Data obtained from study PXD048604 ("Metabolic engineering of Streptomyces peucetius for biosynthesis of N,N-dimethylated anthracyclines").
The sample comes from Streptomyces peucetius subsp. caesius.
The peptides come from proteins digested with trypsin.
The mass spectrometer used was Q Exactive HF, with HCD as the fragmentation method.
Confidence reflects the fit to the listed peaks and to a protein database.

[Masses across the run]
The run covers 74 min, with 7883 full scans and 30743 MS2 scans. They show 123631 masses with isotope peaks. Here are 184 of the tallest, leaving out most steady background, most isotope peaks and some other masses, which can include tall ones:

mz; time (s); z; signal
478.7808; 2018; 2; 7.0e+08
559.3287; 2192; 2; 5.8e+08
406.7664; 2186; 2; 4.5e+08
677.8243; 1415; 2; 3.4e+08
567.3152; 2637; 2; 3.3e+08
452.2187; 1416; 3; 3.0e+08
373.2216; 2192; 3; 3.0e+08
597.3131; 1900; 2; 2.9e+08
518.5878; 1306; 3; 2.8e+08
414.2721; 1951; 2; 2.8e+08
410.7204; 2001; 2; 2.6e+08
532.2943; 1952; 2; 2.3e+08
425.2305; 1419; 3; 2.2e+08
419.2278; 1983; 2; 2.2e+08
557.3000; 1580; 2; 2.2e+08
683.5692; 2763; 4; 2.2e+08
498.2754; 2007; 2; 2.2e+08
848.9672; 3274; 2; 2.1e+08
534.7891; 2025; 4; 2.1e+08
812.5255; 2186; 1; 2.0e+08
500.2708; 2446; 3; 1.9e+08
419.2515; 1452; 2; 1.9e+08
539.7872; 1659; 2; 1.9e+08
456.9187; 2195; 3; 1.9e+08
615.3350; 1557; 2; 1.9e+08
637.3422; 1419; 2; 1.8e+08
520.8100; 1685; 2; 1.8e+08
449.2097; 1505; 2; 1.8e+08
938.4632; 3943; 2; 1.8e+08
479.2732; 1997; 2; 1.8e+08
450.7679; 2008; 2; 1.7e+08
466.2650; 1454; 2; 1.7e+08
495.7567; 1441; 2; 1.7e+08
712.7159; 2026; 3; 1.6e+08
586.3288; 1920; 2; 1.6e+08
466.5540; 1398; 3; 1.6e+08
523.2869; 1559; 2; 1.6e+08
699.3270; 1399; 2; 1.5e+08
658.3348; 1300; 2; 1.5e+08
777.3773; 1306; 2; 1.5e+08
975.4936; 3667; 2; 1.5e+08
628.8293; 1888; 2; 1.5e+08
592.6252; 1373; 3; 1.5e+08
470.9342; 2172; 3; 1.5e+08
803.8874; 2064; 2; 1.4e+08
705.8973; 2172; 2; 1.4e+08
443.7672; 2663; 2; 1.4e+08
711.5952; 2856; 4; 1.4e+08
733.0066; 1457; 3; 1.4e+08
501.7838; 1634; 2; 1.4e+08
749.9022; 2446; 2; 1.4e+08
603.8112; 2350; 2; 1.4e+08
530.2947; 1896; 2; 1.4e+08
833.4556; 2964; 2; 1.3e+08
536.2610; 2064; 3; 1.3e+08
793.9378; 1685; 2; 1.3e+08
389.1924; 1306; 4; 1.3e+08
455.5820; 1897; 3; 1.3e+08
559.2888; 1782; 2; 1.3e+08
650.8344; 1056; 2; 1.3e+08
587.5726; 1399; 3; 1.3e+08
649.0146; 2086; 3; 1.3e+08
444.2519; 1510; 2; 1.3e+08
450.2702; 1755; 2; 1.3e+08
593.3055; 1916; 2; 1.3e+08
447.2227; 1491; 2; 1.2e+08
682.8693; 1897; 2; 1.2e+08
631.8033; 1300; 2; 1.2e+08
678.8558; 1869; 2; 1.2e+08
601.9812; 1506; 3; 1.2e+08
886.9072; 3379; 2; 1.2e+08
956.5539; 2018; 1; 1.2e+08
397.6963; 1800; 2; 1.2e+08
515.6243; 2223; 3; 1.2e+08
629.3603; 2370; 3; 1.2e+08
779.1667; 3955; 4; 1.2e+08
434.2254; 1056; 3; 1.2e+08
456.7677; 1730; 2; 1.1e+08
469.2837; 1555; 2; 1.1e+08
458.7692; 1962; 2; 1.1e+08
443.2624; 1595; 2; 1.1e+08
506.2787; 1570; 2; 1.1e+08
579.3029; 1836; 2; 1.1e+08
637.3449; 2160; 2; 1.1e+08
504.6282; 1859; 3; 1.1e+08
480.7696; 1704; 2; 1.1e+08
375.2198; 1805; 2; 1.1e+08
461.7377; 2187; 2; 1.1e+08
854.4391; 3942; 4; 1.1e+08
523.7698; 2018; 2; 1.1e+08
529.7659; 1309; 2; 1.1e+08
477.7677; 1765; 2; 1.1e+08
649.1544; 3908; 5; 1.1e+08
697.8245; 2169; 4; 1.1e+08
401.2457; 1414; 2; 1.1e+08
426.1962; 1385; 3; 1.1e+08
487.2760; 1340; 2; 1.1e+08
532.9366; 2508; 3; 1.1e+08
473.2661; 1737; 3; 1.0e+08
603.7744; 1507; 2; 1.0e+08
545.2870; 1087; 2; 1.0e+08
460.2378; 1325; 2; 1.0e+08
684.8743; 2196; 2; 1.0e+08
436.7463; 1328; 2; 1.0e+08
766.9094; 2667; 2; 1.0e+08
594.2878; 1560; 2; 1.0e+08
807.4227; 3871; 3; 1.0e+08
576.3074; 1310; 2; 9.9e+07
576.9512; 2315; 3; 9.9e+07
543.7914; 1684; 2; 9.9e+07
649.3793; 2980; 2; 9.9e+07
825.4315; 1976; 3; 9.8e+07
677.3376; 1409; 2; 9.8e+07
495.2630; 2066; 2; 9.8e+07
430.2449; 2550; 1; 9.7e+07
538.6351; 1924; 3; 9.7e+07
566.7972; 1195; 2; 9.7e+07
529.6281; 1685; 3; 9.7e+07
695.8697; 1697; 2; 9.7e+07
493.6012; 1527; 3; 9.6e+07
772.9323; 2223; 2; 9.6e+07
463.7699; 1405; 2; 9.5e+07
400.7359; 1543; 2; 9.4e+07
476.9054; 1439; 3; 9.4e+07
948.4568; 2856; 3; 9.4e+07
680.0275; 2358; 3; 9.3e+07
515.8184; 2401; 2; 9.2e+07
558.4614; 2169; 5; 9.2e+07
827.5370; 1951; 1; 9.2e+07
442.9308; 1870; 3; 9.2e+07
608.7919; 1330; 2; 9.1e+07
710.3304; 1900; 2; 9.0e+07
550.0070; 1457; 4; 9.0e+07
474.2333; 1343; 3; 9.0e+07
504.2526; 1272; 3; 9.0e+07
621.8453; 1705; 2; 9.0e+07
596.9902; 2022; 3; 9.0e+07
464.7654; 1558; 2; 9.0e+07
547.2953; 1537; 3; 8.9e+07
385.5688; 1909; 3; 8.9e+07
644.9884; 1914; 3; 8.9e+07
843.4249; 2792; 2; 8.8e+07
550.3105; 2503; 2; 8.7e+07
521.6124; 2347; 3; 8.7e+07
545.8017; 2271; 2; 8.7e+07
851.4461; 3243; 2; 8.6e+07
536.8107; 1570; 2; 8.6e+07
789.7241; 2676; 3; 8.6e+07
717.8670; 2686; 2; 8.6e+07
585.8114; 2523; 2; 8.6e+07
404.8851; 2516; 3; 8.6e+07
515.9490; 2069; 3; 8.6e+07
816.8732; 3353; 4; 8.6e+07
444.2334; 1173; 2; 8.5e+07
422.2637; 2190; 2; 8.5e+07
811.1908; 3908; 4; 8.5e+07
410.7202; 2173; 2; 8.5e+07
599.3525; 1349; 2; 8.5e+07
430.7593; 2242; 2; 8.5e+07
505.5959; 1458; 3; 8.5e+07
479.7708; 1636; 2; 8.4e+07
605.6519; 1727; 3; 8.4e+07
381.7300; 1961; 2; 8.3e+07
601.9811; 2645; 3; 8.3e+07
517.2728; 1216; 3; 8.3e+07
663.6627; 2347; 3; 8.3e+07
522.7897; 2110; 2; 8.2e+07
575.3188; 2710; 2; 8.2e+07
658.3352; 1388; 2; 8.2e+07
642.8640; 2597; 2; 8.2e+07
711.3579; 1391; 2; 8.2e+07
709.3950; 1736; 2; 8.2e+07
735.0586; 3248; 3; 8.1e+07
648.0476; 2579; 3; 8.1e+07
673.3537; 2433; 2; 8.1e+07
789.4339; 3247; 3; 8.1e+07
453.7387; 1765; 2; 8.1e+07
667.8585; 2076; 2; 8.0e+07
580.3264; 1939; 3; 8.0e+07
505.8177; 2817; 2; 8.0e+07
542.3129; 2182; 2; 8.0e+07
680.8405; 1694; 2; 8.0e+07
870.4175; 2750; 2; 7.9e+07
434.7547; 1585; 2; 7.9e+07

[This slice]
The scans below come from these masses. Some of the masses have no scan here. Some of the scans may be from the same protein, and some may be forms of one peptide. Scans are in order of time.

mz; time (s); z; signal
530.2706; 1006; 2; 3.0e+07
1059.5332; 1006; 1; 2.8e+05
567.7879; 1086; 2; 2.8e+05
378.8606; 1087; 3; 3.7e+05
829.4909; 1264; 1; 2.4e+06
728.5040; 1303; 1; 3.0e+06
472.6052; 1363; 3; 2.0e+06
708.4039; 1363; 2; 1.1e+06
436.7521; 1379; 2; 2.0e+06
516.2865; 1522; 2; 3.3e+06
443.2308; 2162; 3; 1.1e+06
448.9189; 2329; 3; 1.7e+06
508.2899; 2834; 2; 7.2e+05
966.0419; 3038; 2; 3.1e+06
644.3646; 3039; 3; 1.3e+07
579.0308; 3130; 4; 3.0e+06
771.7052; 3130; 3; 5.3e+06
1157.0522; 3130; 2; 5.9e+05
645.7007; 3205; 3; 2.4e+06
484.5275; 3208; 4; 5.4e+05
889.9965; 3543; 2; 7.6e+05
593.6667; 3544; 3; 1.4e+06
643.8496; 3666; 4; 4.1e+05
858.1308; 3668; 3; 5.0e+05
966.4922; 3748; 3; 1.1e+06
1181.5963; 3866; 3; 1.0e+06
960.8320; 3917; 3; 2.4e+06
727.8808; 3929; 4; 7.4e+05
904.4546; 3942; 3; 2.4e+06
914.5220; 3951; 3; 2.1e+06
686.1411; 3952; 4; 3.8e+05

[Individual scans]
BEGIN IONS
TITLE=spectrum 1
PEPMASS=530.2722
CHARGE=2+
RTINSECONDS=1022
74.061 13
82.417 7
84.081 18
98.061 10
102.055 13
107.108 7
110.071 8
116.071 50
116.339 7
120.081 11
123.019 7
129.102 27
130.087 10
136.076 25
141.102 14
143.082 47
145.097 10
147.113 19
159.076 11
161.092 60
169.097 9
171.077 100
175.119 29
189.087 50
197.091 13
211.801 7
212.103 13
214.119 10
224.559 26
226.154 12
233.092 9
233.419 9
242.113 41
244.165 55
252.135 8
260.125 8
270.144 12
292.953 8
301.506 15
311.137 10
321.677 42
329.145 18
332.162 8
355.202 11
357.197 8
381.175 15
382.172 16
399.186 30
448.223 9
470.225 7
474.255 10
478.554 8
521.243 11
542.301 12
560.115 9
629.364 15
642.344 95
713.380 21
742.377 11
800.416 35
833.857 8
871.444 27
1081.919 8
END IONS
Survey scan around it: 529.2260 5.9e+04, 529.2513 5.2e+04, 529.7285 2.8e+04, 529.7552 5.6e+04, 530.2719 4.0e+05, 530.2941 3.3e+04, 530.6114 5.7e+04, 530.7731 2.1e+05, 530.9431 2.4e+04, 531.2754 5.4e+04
Putative peptide: STASAPATEPK
Confidence: near certain, 99%
Matched peaks: 171.077: b_2-H2O, 642.344: y_6, 161.092: a_2, 244.165: y_2, 189.087: b_2, 321.677: y_6^2+, 242.113: b_3-H2O, 800.416: y_8, 399.186: int PATE, 871.444: y_9, 129.102: y_1-H2O, 713.380: y_7, 147.113: y_1, 329.145: b_4-H2O, 84.081: immonium K-NH3, 141.102: int AP-CO, 74.061: immonium T, 102.055: immonium E, 226.154: y_2-H2O, 270.144: int PAT, 159.076: int AS, 355.202: y_3-H2O, 130.087: y_1-NH3, 474.255: y_4, 169.097: int AP, 260.125: b_3, 252.135: int PAT-H2O, 357.197: y_7^2+

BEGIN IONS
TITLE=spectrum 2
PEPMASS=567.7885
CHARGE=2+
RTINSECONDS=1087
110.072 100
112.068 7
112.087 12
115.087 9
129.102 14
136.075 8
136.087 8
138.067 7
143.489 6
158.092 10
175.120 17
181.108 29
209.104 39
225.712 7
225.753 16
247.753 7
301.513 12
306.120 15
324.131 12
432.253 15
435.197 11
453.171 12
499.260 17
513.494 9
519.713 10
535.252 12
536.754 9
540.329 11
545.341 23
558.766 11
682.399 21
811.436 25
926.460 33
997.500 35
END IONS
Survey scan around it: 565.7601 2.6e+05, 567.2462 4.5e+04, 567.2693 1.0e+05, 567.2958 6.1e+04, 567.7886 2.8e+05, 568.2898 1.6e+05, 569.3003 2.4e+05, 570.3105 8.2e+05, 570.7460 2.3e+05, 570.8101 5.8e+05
Putative peptide: HADEHLVTGR
Confidence: near certain, 99%
Matched peaks: 110.072: immonium H, 209.104: b_2, 997.500: y_9, 926.460: y_8, 181.108: a_2, 811.436: y_7, 545.341: y_5, 682.399: y_6, 499.260: y_9^2+, 175.120: y_1, 306.120: b_3-H2O, 432.253: y_4, 112.087: immonium R-NH3, 453.171: b_4, 324.131: b_3, 158.092: y_1-NH3

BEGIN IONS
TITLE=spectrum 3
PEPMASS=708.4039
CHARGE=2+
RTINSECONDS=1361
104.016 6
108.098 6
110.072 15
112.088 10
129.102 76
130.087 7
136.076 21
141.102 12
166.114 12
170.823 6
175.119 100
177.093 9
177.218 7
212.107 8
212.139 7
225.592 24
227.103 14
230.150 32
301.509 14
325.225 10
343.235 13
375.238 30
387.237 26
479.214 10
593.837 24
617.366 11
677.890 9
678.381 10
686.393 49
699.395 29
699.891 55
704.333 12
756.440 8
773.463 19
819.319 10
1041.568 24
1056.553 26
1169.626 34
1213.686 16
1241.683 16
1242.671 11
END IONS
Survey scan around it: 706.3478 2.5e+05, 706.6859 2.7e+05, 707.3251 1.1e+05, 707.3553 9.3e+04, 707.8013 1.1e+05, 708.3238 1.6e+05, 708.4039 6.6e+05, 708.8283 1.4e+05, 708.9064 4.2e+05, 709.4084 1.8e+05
Putative peptide: TKIGQDRIETVR
Confidence: near certain, 99%
Source protein: Response regulator transcription factor (OGH68_20605, A0ABY6ICE2)
Matched peaks: 175.119: y_1, 699.891: precursor-NH3^2+, 1169.626: y_10-NH3, 230.150: b_2, 375.238: y_3, 699.395: precursor-H2O^2+, 1056.553: y_9-NH3, 387.237: y_6^2+, 1041.568: b_9, 593.837: y_10^2+, 773.463: y_6, 1213.686: a_11, 1241.683: b_11, 343.235: b_3, 617.366: y_5, 112.088: immonium R-NH3, 325.225: b_3-H2O, 756.440: y_6-NH3, 212.139: b_2-H2O

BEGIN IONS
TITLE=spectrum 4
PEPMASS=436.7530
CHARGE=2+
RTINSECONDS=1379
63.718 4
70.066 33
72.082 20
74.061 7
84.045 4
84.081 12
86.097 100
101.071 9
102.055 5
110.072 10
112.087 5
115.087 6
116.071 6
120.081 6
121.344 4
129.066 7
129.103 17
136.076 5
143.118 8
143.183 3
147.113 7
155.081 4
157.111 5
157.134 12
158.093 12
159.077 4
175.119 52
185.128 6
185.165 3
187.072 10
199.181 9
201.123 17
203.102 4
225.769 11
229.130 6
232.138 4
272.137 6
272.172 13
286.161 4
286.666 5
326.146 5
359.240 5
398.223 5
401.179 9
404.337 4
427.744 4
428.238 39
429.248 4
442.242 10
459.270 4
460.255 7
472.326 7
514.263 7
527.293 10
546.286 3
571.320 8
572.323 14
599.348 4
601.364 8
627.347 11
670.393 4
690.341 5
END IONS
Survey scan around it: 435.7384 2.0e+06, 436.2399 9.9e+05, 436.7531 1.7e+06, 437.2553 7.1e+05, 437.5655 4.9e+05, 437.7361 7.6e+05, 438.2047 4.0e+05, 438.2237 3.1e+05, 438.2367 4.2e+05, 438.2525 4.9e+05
Putative peptide: RDELLAR
Confidence: toss-up, 50%
Alternative assignments: RDELIAR - toss-up, 50%
Leucine and isoleucine cannot be told apart here.
Source protein: Malate synthase (aceB, A0ABY6IER1)
Matched peaks (top candidate): 86.097: immonium L/I, 175.119: y_1, 428.238: precursor-NH3^2+, 158.093: y_1-NH3, 157.134: int LA-CO, 627.347: b_5, 401.179: b_3, 601.364: y_5, 472.326: y_4, 514.263: b_4, 185.128: int LA, 272.137: b_2, 229.130: y_2-NH3, 112.087: immonium R-NH3, 102.055: immonium E, 157.111: y_1-H2O, 359.240: y_3, 84.045: immonium E-H2O, 599.348: a_5, 427.744: precursor-H2O^2+

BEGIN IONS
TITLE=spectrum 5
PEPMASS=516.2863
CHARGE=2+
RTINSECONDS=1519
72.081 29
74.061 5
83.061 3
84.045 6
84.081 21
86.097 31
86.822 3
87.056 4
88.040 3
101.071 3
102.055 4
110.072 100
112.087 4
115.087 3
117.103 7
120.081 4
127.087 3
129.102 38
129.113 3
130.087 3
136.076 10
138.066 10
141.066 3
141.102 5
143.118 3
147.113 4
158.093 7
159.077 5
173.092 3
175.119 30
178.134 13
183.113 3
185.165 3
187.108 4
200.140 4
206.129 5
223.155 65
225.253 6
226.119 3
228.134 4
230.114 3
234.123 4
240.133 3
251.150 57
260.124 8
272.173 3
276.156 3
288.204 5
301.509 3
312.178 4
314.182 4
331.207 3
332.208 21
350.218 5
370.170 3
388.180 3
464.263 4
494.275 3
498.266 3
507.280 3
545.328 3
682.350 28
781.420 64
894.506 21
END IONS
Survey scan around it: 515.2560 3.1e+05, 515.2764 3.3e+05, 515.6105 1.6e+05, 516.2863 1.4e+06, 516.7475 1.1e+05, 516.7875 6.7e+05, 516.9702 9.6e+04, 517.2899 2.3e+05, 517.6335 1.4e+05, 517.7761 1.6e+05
Putative peptide: HLVSTYGVR
Confidence: near certain, 99%
Matched peaks: 110.072: immonium H, 223.155: a_2, 781.420: y_7, 251.150: b_2, 86.097: immonium L/I, 175.119: y_1, 72.081: immonium V, 682.350: y_6, 894.506: y_8, 332.208: b_3-H2O, 136.076: immonium Y, 158.093: y_1-NH3, 74.061: immonium T, 350.218: b_3, 187.108: int VS, 314.182: y_3-NH3, 112.087: immonium R-NH3, 507.280: precursor-H2O^2+, 494.275: y_4, 129.113: immonium R, 331.207: y_3

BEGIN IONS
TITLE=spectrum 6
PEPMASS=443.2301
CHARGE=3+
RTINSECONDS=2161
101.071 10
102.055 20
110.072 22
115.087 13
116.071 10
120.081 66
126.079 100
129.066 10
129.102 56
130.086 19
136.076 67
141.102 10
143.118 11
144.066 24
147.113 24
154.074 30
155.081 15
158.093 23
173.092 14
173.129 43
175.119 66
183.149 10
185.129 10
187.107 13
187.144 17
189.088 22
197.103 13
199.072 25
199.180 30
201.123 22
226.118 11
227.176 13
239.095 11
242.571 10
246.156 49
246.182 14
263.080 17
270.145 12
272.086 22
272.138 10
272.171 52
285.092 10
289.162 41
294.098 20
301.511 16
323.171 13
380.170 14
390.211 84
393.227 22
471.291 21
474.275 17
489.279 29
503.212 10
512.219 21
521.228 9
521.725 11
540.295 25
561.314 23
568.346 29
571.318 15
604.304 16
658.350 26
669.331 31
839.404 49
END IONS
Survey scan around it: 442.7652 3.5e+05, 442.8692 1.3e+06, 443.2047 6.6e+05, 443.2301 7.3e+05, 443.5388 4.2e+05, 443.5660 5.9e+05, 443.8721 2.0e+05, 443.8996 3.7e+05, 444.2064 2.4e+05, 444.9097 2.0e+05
Putative peptide: GRIFSYDVTGGR
Confidence: near certain, 99%
Source protein: Proteasome subunit beta (prcB, A0ABY6I5F2)
Matched peaks: 390.211: y_4, 136.076: immonium Y, 120.081: immonium F, 175.119: y_1, 839.404: b_7, 289.162: y_3, 489.279: y_5, 158.093: y_1-NH3, 561.314: b_5, 604.304: y_6, 197.103: b_2-NH3, 272.138: y_3-NH3

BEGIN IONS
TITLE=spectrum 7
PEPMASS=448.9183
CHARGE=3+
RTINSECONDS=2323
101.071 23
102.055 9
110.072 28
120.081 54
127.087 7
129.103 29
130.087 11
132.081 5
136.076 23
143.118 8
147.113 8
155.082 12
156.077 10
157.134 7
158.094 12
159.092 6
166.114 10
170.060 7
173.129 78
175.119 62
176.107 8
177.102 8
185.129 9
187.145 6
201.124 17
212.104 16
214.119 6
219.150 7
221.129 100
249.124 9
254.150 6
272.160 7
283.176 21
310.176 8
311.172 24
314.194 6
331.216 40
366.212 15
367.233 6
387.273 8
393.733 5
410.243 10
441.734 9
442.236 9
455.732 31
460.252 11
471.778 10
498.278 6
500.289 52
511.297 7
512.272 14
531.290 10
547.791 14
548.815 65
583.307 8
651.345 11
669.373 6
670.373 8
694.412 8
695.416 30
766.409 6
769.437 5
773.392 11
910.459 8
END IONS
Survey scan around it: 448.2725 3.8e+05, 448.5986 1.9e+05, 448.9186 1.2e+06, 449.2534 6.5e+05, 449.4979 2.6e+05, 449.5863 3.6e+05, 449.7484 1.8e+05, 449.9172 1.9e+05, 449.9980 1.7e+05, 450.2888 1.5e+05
Putative peptide: TFPGGVVLAGDRR
Confidence: near certain, 99%
Source protein: Proteasome subunit beta (prcB, A0ABY6I5F2)
Matched peaks: 221.129: a_2, 548.815: y_11^2+, 175.119: y_1, 120.081: immonium F, 500.289: y_10^2+, 311.172: int PGGV, 212.104: int PGG, 366.212: y_11^3+, 155.082: int PG, 158.094: y_1-NH3, 471.778: y_9^2+, 410.243: int PGGVV, 166.114: y_2^2+, 185.129: int LA, 249.124: b_2, 157.134: int LA-CO, 127.087: int PG-CO, 669.373: y_6-H2O, 214.119: int GGV, 314.194: y_2-NH3, 393.733: y_7^2+, 769.437: y_7-NH3

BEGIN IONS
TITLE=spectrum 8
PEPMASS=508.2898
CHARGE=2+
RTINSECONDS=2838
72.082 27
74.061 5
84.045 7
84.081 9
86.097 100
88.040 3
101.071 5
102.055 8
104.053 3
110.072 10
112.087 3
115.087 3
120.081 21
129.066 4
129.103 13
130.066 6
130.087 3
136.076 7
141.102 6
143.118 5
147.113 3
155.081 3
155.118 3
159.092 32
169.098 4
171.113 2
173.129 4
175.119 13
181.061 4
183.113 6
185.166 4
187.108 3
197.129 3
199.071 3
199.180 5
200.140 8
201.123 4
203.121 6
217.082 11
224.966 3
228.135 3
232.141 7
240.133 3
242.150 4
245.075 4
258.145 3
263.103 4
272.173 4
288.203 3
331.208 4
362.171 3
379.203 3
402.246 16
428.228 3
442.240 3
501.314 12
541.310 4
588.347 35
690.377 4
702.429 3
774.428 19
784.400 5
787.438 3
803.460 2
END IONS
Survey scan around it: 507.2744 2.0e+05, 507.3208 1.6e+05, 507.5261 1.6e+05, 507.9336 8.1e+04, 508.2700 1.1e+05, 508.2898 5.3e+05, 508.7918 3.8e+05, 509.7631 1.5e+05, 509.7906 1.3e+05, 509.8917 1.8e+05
Putative peptide: AGIWSVAVGR
Confidence: near certain, 99%
Matched peaks: 86.097: immonium L/I, 588.347: y_6, 159.092: immonium W, 72.082: immonium V, 774.428: y_7, 402.246: y_4, 175.119: y_1, 501.314: y_5, 232.141: y_2, 143.118: int GI-CO, 101.071: a_2, 129.066: b_2, 242.150: b_3, 169.098: int SV-H2O, 331.208: y_3, 228.135: int AVG, 187.108: int SV, 428.228: b_4, 258.145: int SVA, 112.087: immonium R-NH3, 240.133: int SVA-H2O, 379.203: y_7-NH3^2+, 171.113: int GI

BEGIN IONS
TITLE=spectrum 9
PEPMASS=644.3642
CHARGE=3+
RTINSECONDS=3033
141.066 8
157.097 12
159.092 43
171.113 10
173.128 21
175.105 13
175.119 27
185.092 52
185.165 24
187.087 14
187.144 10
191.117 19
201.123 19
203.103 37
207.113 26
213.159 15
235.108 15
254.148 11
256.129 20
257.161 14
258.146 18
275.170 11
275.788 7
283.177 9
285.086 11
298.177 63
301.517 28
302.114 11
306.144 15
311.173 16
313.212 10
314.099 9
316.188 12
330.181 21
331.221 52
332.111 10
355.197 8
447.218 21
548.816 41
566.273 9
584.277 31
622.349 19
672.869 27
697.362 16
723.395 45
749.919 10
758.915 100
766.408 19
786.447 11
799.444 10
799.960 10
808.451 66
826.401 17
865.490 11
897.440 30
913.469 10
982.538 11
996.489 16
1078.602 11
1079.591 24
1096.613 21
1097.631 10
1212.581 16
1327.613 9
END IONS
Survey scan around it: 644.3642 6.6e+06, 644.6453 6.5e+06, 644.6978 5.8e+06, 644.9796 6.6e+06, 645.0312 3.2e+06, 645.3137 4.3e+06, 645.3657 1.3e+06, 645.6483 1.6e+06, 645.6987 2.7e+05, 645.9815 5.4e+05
Putative peptide: TTIVATTFPGGVVLAGDRR
Confidence: near certain, 99%
Source protein: Proteasome subunit beta (prcB, A0ABY6I5F2)
Matched peaks: 758.915: y_15^2+, 808.451: y_16^2+, 298.177: b_3-H2O, 331.221: y_2, 185.092: b_2-H2O, 723.395: y_14^2+, 548.816: y_11^2+, 203.103: b_2, 175.119: y_1, 672.869: y_13^2+, 1079.591: y_11-NH3, 185.165: int IV-CO, 1096.613: y_11, 622.349: y_12^2+, 311.173: int PGGV, 213.159: int IV, 175.105: a_2, 157.097: int GV, 316.188: b_3, 1078.602: y_11-H2O, 982.538: y_10-NH3, 799.444: y_16-H2O^2+, 313.212: y_2-H2O, 749.919: y_15-H2O^2+, 171.113: int VA

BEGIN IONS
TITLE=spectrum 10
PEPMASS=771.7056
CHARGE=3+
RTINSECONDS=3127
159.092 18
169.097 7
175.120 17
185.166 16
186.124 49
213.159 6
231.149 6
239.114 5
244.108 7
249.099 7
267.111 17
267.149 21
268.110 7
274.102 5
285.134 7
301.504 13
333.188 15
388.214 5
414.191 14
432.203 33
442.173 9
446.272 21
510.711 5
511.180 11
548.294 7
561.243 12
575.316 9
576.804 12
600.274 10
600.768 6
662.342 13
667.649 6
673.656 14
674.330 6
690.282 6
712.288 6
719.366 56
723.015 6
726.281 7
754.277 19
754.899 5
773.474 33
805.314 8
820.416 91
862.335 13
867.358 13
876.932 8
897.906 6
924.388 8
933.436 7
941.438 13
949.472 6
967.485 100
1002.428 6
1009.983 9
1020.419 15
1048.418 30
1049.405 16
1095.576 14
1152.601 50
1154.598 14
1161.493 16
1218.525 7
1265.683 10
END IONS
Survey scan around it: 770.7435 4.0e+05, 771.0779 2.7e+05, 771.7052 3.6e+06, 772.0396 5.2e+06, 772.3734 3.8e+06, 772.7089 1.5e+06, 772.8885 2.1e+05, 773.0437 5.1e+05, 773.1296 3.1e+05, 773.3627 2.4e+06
Putative peptide: FFHEEDGWIGKFTGSEIASR
Confidence: near certain, 99%
Matched peaks: 967.485: y_9, 820.416: y_8, 719.366: y_7, 1152.601: y_11, 186.124: int GK, 432.203: b_3, 1048.418: b_8, 446.272: y_4, 267.149: a_2, 159.092: immonium W, 267.111: int HE, 175.120: y_1, 1161.493: b_9, 333.188: y_3, 1020.419: a_8, 1095.576: y_10, 673.656: y_18^3+, 414.191: b_3-H2O, 662.342: y_6, 862.335: b_7, 561.243: b_4, 576.804: y_11^2+, 511.180: int HEED, 1265.683: y_12, 1009.983: y_18^2+, 575.316: y_5, 805.314: b_6, 876.932: y_16^2+, 548.294: y_10^2+, 285.134: int FH, 249.099: int HE-H2O, 1218.525: b_10, 244.108: int GW, 690.282: b_5, 949.472: y_9-H2O, 274.102: int GSE, 754.899: y_14^2+, 239.114: int HE-CO

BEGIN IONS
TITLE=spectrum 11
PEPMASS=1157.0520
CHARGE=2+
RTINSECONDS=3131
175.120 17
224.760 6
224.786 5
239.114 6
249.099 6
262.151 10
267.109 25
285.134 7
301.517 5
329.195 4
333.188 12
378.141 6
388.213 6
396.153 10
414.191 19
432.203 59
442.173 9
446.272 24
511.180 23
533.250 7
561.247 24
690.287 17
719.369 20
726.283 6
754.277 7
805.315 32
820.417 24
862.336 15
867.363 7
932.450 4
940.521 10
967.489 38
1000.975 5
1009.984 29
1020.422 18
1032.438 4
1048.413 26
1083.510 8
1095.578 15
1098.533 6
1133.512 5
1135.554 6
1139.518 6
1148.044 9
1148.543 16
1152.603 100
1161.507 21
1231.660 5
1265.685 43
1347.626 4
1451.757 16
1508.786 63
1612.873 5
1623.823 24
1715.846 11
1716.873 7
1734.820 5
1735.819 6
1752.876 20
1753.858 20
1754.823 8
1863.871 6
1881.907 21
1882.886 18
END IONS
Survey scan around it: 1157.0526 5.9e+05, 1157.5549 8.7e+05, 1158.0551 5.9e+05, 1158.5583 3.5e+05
The same neutral mass as scan 10, in a different charge state and at about the same time. The peaks in common include that scan's y_4, y_7, y_8, y_9, y_10, y_11, y_12 and y_18^2+.
Putative peptide: FFHEEDGWIGKFTGSEIASR
Confidence: near certain, 99%
Matched peaks: 1152.603: y_11, 1508.786: y_14, 432.203: b_3, 1265.685: y_12, 967.489: y_9, 805.315: b_6, 1009.984: y_18^2+, 1048.413: b_8, 267.109: int HE, 1623.823: y_15, 446.272: y_4, 561.247: b_4, 820.417: y_8, 511.180: int HEED, 1881.907: y_17, 1161.507: b_9, 1752.876: y_16, 719.369: y_7, 414.191: b_3-H2O, 1020.422: a_8, 690.287: b_5, 175.120: y_1, 1148.543: precursor-NH3^2+, 1451.757: y_13, 862.336: b_7, 1095.578: y_10, 333.188: y_3, 262.151: y_2, 396.153: int HEE, 1148.044: precursor-H2O^2+, 1083.510: y_19^2+, 533.250: a_4, 285.134: int FH, 249.099: int HE-H2O, 378.141: int HEE-H2O, 1863.871: y_17-H2O, 1735.819: y_16-NH3, 239.114: int HE-CO, 1000.975: y_18-H2O^2+, 1133.512: a_9, 932.450: y_17-H2O^2+

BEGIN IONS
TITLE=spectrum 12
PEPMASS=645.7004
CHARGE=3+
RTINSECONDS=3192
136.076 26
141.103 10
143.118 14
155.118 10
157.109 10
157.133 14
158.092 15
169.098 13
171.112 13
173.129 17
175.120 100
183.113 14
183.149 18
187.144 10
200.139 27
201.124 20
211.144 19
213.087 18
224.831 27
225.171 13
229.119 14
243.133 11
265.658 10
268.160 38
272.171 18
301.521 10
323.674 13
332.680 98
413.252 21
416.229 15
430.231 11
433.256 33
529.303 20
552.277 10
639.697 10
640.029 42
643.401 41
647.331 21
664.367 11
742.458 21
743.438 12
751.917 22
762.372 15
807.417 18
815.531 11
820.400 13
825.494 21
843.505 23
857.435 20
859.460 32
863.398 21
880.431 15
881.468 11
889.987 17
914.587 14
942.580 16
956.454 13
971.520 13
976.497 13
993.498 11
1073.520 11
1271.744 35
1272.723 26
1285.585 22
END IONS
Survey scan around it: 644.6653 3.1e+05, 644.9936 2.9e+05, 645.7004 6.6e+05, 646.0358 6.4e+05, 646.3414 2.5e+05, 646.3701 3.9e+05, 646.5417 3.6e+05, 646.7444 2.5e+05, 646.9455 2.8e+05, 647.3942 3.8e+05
Putative peptide: RIYPIVTVITDEGFRR
Confidence: near certain, 99%
Source protein: Proteasome subunit beta (prcB, A0ABY6I5F2)
Matched peaks: 175.120: y_1, 332.680: y_5^2+, 640.029: precursor-NH3^3+, 643.401: b_5, 268.160: y_4^2+, 1271.744: b_11, 433.256: b_3, 136.076: immonium Y, 843.505: b_7, 751.917: y_13^2+, 825.494: b_7-H2O, 647.331: y_5-NH3, 413.252: b_7-H2O^2+, 742.458: b_6, 863.398: y_7-NH3, 201.124: int VT, 211.144: int PI, 183.149: int PI-CO, 889.987: y_15^2+, 173.129: int VT-CO, 942.580: b_8, 158.092: y_1-NH3, 880.431: y_7, 416.229: b_3-NH3, 183.113: int VT-H2O, 914.587: a_8, 976.497: y_8-NH3, 323.674: y_5-H2O^2+, 993.498: y_8, 881.468: y_15-NH3^2+, 157.109: y_1-H2O, 265.658: b_4^2+, 639.697: precursor-H2O^3+

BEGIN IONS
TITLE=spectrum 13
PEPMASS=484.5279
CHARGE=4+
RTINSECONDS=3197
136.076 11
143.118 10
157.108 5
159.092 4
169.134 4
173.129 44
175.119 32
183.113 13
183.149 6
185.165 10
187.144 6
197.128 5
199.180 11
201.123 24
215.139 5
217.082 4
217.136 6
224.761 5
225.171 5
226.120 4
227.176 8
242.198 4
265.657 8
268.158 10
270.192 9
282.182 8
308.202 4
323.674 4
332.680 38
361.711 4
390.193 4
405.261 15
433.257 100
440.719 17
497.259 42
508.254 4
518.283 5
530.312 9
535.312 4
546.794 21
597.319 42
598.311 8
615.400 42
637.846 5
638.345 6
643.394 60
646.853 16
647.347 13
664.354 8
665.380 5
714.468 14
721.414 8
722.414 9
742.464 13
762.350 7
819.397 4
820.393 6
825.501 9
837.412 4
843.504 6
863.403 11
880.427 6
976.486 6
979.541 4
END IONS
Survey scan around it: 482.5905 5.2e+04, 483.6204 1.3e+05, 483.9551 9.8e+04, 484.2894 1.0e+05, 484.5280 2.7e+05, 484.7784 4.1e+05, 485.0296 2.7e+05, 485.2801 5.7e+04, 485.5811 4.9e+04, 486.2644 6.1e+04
The same neutral mass as scan 12, in a different charge state and at about the same time. The peaks in common include scan 12's b_4^2+, b_5, b_6, b_7, y_1, y_4^2+, y_5^2+ and y_7.
Putative peptide: RIYPIVTVITDEGFRR
Confidence: near certain, 99%
Source protein: Proteasome subunit beta (prcB, A0ABY6I5F2)
Matched peaks: 433.257: b_3, 643.394: b_5, 173.129: int VT-CO, 615.400: a_5, 597.319: y_10^2+, 497.259: y_8^2+, 332.680: y_5^2+, 175.119: y_1, 201.123: int VT, 546.794: y_9^2+, 440.719: y_7^2+, 646.853: y_11^2+, 405.261: a_3, 714.468: a_6, 183.113: int VT-H2O, 742.464: b_6, 136.076: immonium Y, 863.403: y_7-NH3, 268.158: y_4^2+, 530.312: b_4, 825.501: b_7-H2O, 270.192: b_2, 265.657: b_4^2+, 664.354: y_5, 762.350: y_6-NH3, 187.144: int IT-CO, 976.486: y_8-NH3, 880.427: y_7, 843.504: b_7, 638.345: y_11-NH3^2+, 518.283: y_4-NH3, 215.139: int IT, 637.846: y_11-H2O^2+, 157.108: y_1-H2O, 197.128: int IT-H2O, 535.312: y_4, 390.193: y_6^2+, 217.082: int TD, 323.674: y_5-H2O^2+, 242.198: a_2

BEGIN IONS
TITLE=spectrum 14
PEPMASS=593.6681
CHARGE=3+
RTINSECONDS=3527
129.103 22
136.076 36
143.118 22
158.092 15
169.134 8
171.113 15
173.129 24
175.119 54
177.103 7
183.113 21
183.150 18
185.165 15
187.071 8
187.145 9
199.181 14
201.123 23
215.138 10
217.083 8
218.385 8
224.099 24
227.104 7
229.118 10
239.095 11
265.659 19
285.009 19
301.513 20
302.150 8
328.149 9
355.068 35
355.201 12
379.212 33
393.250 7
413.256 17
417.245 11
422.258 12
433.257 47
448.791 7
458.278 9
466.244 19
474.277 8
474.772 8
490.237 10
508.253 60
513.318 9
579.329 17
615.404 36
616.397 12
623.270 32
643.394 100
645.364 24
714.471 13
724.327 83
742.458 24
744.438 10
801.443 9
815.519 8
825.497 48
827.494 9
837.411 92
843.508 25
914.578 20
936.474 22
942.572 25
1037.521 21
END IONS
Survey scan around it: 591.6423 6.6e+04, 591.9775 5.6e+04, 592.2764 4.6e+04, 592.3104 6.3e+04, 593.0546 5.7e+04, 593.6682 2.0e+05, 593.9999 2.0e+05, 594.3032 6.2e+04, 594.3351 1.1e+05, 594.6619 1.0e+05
Relative to scan 12, this peptide measures about 156.10 Da lighter. Shared peaks include that scan's b_3, b_4^2+, b_5, b_6, b_7, b_8 and y_1. Moved by the same mass: that scan's y_7 to 724.327 (y_6 here), y_8 to 837.411 (y_7 here).
Putative peptide: RIYPIVTVITDEGFR
Confidence: near certain, 99%
Source protein: Proteasome subunit beta (prcB, A0ABY6I5F2)
Matched peaks: 643.394: b_5, 837.411: y_7, 724.327: y_6, 508.253: y_4, 175.119: y_1, 825.497: b_7-H2O, 433.257: b_3, 136.076: immonium Y, 379.212: y_3, 623.270: y_5, 843.508: b_7, 942.572: b_8, 742.458: b_6, 173.129: int VT-CO, 201.123: int VT, 936.474: y_8, 183.113: int VT-H2O, 1037.521: y_9, 914.578: a_8, 265.659: b_4^2+, 413.256: b_7-H2O^2+, 158.092: y_1-NH3, 714.471: a_6, 422.258: b_7^2+, 215.138: int IT, 490.237: y_4-H2O, 187.145: int IT-CO, 815.519: a_7, 217.083: int TD, 187.071: int EG

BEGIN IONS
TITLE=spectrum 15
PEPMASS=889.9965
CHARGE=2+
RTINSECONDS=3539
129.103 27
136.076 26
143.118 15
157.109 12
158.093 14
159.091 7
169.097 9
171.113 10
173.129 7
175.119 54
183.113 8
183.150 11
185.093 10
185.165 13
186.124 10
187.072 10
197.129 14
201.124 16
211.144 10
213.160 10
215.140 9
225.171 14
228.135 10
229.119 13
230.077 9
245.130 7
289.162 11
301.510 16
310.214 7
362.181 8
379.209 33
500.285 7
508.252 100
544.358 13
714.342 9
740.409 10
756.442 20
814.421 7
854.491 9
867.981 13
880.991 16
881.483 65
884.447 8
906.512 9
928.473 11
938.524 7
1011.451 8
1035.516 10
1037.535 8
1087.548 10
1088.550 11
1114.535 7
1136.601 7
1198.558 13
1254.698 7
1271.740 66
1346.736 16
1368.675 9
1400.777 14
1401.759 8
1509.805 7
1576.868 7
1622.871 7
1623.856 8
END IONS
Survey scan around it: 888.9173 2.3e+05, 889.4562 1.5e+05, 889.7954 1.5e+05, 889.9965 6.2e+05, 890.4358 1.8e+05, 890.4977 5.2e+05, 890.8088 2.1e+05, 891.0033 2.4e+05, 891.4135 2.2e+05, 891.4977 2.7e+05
The same neutral mass as scan 14, at another charge and at about the same time. The peaks in common include that scan's y_1, y_3, y_4 and y_9.
Putative peptide: RIYPIVTVITDEGFR
Confidence: near certain, 99%
Source protein: Proteasome subunit beta (prcB, A0ABY6I5F2)
Matched peaks: 508.252: y_4, 1271.740: b_11, 881.483: precursor-NH3^2+, 175.119: y_1, 379.209: y_3, 136.076: immonium Y, 201.124: int VT, 880.991: precursor-H2O^2+, 1346.736: y_12, 158.093: y_1-NH3, 197.129: int IT-H2O, 1400.777: b_12, 185.165: int IV-CO, 157.109: y_1-H2O, 183.150: int PI-CO, 187.072: int EG, 213.160: int IV, 211.144: int PI, 215.140: int IT, 183.113: int VT-H2O, 1037.535: y_9, 362.181: y_3-NH3, 1509.805: y_13, 1622.871: y_14, 310.214: int PIV, 173.129: int VT-CO, 1136.601: y_10, 1254.698: b_11-NH3

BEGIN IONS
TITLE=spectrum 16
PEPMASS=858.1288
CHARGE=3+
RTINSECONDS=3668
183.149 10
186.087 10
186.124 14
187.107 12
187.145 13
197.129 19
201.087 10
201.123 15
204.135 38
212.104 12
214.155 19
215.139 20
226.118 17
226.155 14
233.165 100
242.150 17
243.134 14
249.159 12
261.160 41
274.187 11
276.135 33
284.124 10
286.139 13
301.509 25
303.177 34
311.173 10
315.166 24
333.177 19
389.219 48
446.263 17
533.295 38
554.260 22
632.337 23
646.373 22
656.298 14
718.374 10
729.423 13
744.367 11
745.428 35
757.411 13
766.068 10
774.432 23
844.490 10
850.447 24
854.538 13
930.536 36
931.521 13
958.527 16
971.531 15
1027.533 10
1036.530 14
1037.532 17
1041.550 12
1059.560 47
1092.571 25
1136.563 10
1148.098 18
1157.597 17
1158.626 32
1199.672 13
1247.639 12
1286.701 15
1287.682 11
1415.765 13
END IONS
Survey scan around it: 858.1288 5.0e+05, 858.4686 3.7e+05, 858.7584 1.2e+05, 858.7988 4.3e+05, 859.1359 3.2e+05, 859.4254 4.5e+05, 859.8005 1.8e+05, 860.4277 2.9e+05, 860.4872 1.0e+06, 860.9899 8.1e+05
Putative peptide: LFQLELEHFEKVEGVQLSLEGK
Confidence: near certain, 98%
Source protein: Proteasome subunit beta (prcB, A0ABY6I5F2)
Matched peaks: 233.165: a_2, 389.219: b_3, 1059.560: y_10, 261.160: b_2, 204.135: y_2, 533.295: y_5, 930.536: y_9, 276.135: int FQ, 1158.626: y_11, 1092.571: y_19^2+, 850.447: b_14^2+, 315.166: y_3-H2O, 774.432: y_7, 646.373: y_6, 215.139: int LE-CO, 333.177: y_3, 214.155: int QL-CO, 1148.098: y_20-NH3^2+, 446.263: y_4, 242.150: int QL, 1157.597: b_9, 971.531: y_17^2+, 201.123: int LS, 243.134: int LE, 186.124: y_2-H2O, 757.411: b_12^2+, 286.139: int VEG, 1415.765: y_13, 1041.550: y_10-H2O, 187.107: y_2-NH3, 1027.533: y_18-NH3^2+

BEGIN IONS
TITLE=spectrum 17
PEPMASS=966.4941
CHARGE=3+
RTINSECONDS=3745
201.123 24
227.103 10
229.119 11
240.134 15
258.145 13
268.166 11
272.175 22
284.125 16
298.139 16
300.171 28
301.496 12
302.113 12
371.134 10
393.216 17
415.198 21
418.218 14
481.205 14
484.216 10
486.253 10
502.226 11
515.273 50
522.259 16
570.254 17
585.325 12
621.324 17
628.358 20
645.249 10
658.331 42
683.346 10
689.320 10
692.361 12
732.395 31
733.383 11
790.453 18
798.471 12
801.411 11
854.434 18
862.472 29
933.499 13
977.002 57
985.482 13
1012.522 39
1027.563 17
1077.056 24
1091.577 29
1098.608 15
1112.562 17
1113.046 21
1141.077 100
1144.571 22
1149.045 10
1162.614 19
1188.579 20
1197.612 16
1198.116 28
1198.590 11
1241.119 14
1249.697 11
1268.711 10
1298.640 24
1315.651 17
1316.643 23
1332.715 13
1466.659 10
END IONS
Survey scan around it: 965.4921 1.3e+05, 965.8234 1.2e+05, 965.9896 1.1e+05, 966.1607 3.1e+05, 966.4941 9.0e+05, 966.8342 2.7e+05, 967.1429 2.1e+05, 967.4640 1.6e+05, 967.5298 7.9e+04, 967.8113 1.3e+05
Putative peptide: DIEKVFPADEYSAVGIAGTAGLAVEM(ox)VK as its M+1 isotope
Confidence: near certain, 99%
Source protein: Proteasome subunit beta (prcB, A0ABY6I5F2)
Matched peaks: 732.395: b_6, 862.472: y_8, 1091.577: y_11, 1198.116: y_24-NH3^2+ M+1, 201.123: a_2, 1144.571: b_10, 1162.614: y_12, 621.324: y_5, 393.216: y_3, 522.259: y_4, 1197.612: y_24-NH3^2+, 284.125: int PAD, 240.134: int SAV-H2O, 1098.608: y_12-CH4SO, 933.499: y_9, 258.145: int SAV, 1332.715: y_14, 692.361: y_6, 798.471: y_8-CH4SO, 585.325: b_5, 229.119: b_2, 486.253: b_4, 689.320: b_12-NH3^2+

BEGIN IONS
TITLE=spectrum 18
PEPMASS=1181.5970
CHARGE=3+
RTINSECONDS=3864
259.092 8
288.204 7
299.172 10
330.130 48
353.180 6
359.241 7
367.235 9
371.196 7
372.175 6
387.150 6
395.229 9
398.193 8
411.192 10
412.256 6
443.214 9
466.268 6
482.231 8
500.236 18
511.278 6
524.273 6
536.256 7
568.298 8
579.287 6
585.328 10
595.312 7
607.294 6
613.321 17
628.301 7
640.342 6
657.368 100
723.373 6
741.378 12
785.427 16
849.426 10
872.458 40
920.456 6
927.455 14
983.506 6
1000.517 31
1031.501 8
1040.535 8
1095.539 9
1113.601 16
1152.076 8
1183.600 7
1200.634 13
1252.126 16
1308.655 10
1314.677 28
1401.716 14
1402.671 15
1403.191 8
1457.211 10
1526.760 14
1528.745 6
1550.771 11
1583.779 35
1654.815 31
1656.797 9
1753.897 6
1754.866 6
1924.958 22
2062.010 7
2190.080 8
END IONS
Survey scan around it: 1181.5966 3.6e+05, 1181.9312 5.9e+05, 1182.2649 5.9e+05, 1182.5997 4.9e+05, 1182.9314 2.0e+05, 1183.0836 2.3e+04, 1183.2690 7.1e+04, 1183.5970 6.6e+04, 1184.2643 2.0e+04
Putative peptide: AEELGLQWIAEIGAHGNVAGPDNSLQSQPSNAIR
Confidence: near certain, 99%
Matched peaks: 657.368: y_6, 330.130: b_3, 872.458: y_8, 1583.779: y_15, 1654.815: y_16, 1000.517: y_9, 1314.677: y_12, 1924.958: y_19, 500.236: b_5, 613.321: b_6, 785.427: y_7, 1113.601: y_10, 1252.126: y_25^2+, 1526.760: y_14, 927.455: b_8, 1200.634: y_11, 741.378: b_7, 1550.771: y_30^2+, 585.328: a_6, 1457.211: y_28-NH3^2+, 1308.655: y_26^2+, 299.172: int GLQ, 1095.539: y_22^2+, 443.214: b_4, 2190.080: y_22, 1040.535: b_9, 1031.501: y_20^2+, 259.092: int EE, 1152.076: y_23^2+, 359.241: y_3, 1183.600: y_11-NH3, 2062.010: y_20, 371.196: int AEIG, 595.312: b_6-H2O, 288.204: y_2, 412.256: int LGLQ, 1753.897: y_17, 723.373: b_7-H2O, 640.342: y_6-NH3, 372.175: int EEL

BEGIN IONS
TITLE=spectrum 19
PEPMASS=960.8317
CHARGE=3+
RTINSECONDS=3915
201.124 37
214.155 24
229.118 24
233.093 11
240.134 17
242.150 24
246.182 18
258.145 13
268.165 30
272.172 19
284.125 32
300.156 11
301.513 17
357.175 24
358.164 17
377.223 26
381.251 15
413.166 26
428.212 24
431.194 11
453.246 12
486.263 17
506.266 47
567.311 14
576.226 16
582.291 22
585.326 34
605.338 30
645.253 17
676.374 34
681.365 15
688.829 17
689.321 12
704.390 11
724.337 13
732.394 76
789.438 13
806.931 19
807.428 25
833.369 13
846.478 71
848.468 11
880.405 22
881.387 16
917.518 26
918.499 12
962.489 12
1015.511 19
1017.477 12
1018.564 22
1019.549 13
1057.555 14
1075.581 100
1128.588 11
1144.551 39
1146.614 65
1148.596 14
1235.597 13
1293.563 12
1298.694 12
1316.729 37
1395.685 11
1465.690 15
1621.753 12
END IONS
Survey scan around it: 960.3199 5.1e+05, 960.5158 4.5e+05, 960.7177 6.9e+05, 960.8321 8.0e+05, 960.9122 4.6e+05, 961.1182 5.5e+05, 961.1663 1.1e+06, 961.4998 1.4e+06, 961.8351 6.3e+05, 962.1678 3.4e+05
Putative peptide: DIEKVFPADEYSAVGIAGTAGLAVEMVK
Confidence: near certain, 99%
Source protein: Proteasome subunit beta (prcB, A0ABY6I5F2)
Matched peaks: 1075.581: y_11, 732.394: b_6, 846.478: y_8, 1146.614: y_12, 506.266: y_4, 1144.551: b_10, 1316.729: y_14, 201.124: a_2, 676.374: y_6, 585.326: b_5, 284.125: int PAD, 605.338: y_5, 917.518: y_9, 413.166: int PADE, 377.223: y_3, 242.150: int GIA, 229.118: b_2, 1018.564: y_10, 1015.511: b_9, 246.182: y_2, 688.829: b_12-H2O^2+, 358.164: b_3, 486.263: b_4, 240.134: int EK-H2O, 1465.690: b_13, 1148.596: y_23^2+, 1057.555: y_11-H2O, 567.311: b_5-H2O, 258.145: int EK, 724.337: b_13-H2O^2+, 689.321: b_12-NH3^2+, 1621.753: b_15, 1298.694: y_14-H2O, 431.194: int FPAD, 300.156: int AVE

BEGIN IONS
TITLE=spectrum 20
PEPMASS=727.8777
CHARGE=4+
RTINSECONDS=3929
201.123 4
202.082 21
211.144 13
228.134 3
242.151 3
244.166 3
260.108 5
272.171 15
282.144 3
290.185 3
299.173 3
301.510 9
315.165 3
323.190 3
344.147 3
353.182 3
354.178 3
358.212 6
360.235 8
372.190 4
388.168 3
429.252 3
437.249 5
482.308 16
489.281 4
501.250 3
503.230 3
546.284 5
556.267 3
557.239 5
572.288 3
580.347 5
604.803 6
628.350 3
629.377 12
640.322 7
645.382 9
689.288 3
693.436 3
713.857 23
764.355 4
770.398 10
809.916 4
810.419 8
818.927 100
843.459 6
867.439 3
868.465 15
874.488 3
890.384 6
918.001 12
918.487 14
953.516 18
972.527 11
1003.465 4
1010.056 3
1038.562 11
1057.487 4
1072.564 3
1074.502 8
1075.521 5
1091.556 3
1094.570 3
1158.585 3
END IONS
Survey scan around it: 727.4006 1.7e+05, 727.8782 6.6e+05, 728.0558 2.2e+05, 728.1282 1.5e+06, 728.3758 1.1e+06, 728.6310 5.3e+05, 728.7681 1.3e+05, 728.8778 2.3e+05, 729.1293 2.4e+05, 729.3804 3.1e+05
Putative peptide: SNLGMAMQGLAVVPLFAGYDIDREKGR
Confidence: near certain, 99%
Source protein: Proteasome subunit beta (prcB, A0ABY6I5F2)
Matched peaks: 818.927: y_14^2+, 713.857: y_12^2+, 202.082: b_2, 953.516: y_17^2+, 868.465: y_15^2+, 211.144: int PL, 918.001: y_16^2+, 1038.562: y_19^2+, 770.398: y_13^2+, 645.382: y_5, 810.419: y_14-NH3^2+, 360.235: y_3, 1074.502: b_11, 640.322: y_11^2+, 890.384: b_9, 358.212: int PLF, 604.803: y_10^2+, 557.239: b_6-NH3, 546.284: y_14^3+, 260.108: int MQ, 437.249: y_7^2+, 809.916: y_14-H2O^2+, 489.281: y_4, 1003.465: b_10, 1057.487: b_11-NH3, 372.190: b_4, 503.230: b_5, 1010.056: y_18^2+, 299.173: int QGL, 323.190: y_5^2+, 354.178: b_4-H2O, 628.350: y_5-NH3, 315.165: b_3, 388.168: int AMQG, 228.134: int NL, 242.151: int GLA, 344.147: int DID, 429.252: int PLFA

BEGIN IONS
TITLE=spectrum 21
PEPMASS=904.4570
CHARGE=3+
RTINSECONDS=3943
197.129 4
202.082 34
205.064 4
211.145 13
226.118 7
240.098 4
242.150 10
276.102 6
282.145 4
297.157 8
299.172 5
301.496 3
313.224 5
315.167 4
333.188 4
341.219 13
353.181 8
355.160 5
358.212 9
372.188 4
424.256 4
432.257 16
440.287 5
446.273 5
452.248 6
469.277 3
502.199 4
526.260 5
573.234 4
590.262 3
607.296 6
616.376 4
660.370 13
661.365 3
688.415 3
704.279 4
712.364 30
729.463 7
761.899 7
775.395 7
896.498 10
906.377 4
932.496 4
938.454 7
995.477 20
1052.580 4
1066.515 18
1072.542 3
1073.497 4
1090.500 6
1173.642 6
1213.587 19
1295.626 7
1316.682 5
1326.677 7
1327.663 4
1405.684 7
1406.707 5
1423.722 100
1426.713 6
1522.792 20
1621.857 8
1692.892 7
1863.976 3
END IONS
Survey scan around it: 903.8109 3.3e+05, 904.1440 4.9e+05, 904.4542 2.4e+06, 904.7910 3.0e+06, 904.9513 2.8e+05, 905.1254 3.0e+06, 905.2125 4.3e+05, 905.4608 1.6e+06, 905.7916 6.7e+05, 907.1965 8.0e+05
Against scan 20, the neutral mass is about 197.13 Da lighter. The peaks in common include scan 20's b_2, b_3 and b_4.
Putative peptide: SNLGM(ox)AMQGLAVVPLFAGYDIDREK
Confidence: near certain, 98%
Source protein: Proteasome subunit beta (prcB, A0ABY6I5F2)
Matched peaks: 1423.722: y_12, 202.082: b_2, 712.364: y_12^2+, 995.477: y_8, 1522.792: y_13, 1213.587: y_10, 1066.515: y_9, 432.257: y_3, 660.370: y_5, 211.145: int PL, 341.219: int GLAV, 242.150: int GLA, 358.212: int PLF, 297.157: b_3-H2O, 1621.857: y_14, 775.395: y_6, 761.899: y_13^2+, 1326.677: y_11, 1692.892: y_15, 938.454: y_7, 276.102: int GM(ox)A, 1090.500: b_11, 607.296: y_10^2+, 1406.707: y_12-NH3, 355.160: b_4-NH3, 299.172: int QGL, 526.260: b_6-CH4SO, 573.234: b_6-NH3, 502.199: b_5-NH3, 205.064: int GM(ox), 197.129: int VP, 704.279: b_7-NH3, 315.167: b_3, 906.377: b_9, 372.188: b_4, 590.262: b_6

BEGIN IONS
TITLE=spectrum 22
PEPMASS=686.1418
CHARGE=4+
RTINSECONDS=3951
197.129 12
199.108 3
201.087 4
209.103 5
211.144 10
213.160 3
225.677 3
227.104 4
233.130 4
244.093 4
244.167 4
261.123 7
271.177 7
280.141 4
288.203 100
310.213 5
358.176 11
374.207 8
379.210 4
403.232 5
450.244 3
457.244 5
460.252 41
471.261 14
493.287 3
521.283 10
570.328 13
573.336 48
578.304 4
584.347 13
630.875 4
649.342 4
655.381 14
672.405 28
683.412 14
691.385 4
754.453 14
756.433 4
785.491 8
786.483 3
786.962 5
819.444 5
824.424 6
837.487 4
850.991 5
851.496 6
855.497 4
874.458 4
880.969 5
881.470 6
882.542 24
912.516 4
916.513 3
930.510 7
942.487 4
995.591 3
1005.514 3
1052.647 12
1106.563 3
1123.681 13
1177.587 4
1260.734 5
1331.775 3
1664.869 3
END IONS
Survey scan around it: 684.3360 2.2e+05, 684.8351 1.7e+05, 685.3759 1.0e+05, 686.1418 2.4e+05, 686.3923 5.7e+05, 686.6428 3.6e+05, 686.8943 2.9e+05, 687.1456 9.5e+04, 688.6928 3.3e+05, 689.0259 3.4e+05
Putative peptide: VPPYLLATGEGAGIAAHAGLPLVIGDLR
Confidence: near certain, 99%
Matched peaks: 288.203: y_2, 573.336: y_5, 460.252: y_4, 672.405: y_6, 882.542: y_8, 683.412: b_6, 655.381: y_6-NH3, 754.453: b_7, 471.261: int PPYL, 1123.681: y_11, 570.328: b_5, 584.347: int PPYLL, 1052.647: y_10, 197.129: b_2, 358.176: int PPY, 211.144: int LP, 374.207: int PYL, 785.491: y_7, 930.510: b_20^2+, 261.123: int PY, 271.177: y_2-NH3, 851.496: y_18^2+ M+1, 786.962: y_16^2+, 403.232: y_3, 310.213: int PLV, 457.244: b_4, 209.103: int AH, 1260.734: y_12, 850.991: y_18^2+, 233.130: int PY-CO, 379.210: int HAGL, 837.487: b_8-H2O, 912.516: b_9, 244.093: int GEG, 855.497: b_8, 280.141: int AAH, 630.875: y_12^2+, 1331.775: y_13, 213.160: int LV

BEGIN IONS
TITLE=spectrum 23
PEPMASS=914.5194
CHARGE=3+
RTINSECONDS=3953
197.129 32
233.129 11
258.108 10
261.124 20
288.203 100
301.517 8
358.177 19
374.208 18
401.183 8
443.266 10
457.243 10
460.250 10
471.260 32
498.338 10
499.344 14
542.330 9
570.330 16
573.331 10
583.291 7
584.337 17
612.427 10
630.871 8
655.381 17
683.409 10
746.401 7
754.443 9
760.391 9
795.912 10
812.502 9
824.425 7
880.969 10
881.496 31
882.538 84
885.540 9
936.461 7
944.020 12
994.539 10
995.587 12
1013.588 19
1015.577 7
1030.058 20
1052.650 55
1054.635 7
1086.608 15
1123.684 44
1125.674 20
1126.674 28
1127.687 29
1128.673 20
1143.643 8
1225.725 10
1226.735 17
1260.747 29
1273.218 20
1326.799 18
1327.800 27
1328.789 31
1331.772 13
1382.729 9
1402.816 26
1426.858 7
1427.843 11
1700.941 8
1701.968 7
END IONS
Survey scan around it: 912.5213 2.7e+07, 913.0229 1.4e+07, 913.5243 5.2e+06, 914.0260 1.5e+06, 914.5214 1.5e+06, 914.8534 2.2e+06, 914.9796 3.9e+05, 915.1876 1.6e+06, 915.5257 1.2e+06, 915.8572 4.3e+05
The same neutral mass as scan 22, in a different charge state and at about the same time. The peaks in common include that scan's y_4, y_5, y_8, y_10, y_11, y_12, y_12^2+ and y_13.
Putative peptide: VPPYLLATGEGAGIAAHAGLPLVIGDLR
Confidence: near certain, 99%
Matched peaks: 288.203: y_2, 882.538: y_8, 1052.650: y_10, 1123.684: y_11, 471.260: int PPYL, 197.129: b_2, 881.496: y_27^3+, 1260.747: y_12, 1402.816: y_14, 261.124: int PY, 1273.218: y_26^2+, 1030.058: y_22^2+, 358.177: int PPY, 374.208: int PYL, 655.381: y_6-NH3, 570.330: b_5, 1086.608: y_23^2+, 1331.772: y_13, 944.020: y_20^2+, 233.129: int PY-CO, 460.250: y_4, 994.539: y_21^2+, 258.108: int EGA, 573.331: y_5, 683.409: b_6, 457.243: b_4, 542.330: a_5, 754.443: b_7, 630.871: y_12^2+

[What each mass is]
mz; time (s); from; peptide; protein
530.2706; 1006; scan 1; STASAPATEPK; -
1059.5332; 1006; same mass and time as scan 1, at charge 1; STASAPATEPK; -
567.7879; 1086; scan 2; HADEHLVTGR; -
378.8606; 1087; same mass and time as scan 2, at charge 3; HADEHLVTGR; -
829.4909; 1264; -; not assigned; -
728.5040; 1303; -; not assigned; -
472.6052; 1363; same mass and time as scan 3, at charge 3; TKIGQDRIETVR; Response regulator transcription factor (A0ABY6ICE2)
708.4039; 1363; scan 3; TKIGQDRIETVR; Response regulator transcription factor (A0ABY6ICE2)
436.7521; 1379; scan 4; RDELLAR (I or L uncertain); aceB
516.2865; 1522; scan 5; HLVSTYGVR; -
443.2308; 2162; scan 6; GRIFSYDVTGGR; prcB
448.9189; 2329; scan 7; TFPGGVVLAGDRR; prcB
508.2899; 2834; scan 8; AGIWSVAVGR; -
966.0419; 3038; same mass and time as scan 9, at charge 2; TTIVATTFPGGVVLAGDRR; prcB
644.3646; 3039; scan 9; TTIVATTFPGGVVLAGDRR; prcB
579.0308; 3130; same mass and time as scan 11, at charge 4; FFHEEDGWIGKFTGSEIASR; -
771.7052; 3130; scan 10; FFHEEDGWIGKFTGSEIASR; -
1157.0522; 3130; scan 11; FFHEEDGWIGKFTGSEIASR; -
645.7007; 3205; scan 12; RIYPIVTVITDEGFRR; prcB
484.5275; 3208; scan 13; RIYPIVTVITDEGFRR; prcB
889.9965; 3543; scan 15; RIYPIVTVITDEGFR; prcB
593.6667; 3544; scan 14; RIYPIVTVITDEGFR; prcB
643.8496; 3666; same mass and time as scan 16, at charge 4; LFQLELEHFEKVEGVQLSLEGK; prcB
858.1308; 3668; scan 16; LFQLELEHFEKVEGVQLSLEGK; prcB
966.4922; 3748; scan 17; DIEKVFPADEYSAVGIAGTAGLAVEM(ox)VK as its M+1 isotope; prcB
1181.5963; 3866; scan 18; AEELGLQWIAEIGAHGNVAGPDNSLQSQPSNAIR; -
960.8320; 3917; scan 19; DIEKVFPADEYSAVGIAGTAGLAVEMVK; prcB
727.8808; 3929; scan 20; SNLGMAMQGLAVVPLFAGYDIDREKGR; prcB
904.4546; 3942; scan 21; SNLGM(ox)AMQGLAVVPLFAGYDIDREK; prcB
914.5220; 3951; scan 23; VPPYLLATGEGAGIAAHAGLPLVIGDLR; -
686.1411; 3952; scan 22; VPPYLLATGEGAGIAAHAGLPLVIGDLR; -

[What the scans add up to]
- Scans 6, 7, 9, 12, 13, 14, 15, 16, 17, 19, 20 and 21: 9 peptides of Proteasome subunit beta (prcB, A0ABY6I5F2). These scans cover residues 54-72, 83-132, 142-178 and 237-252 of its 281 residues.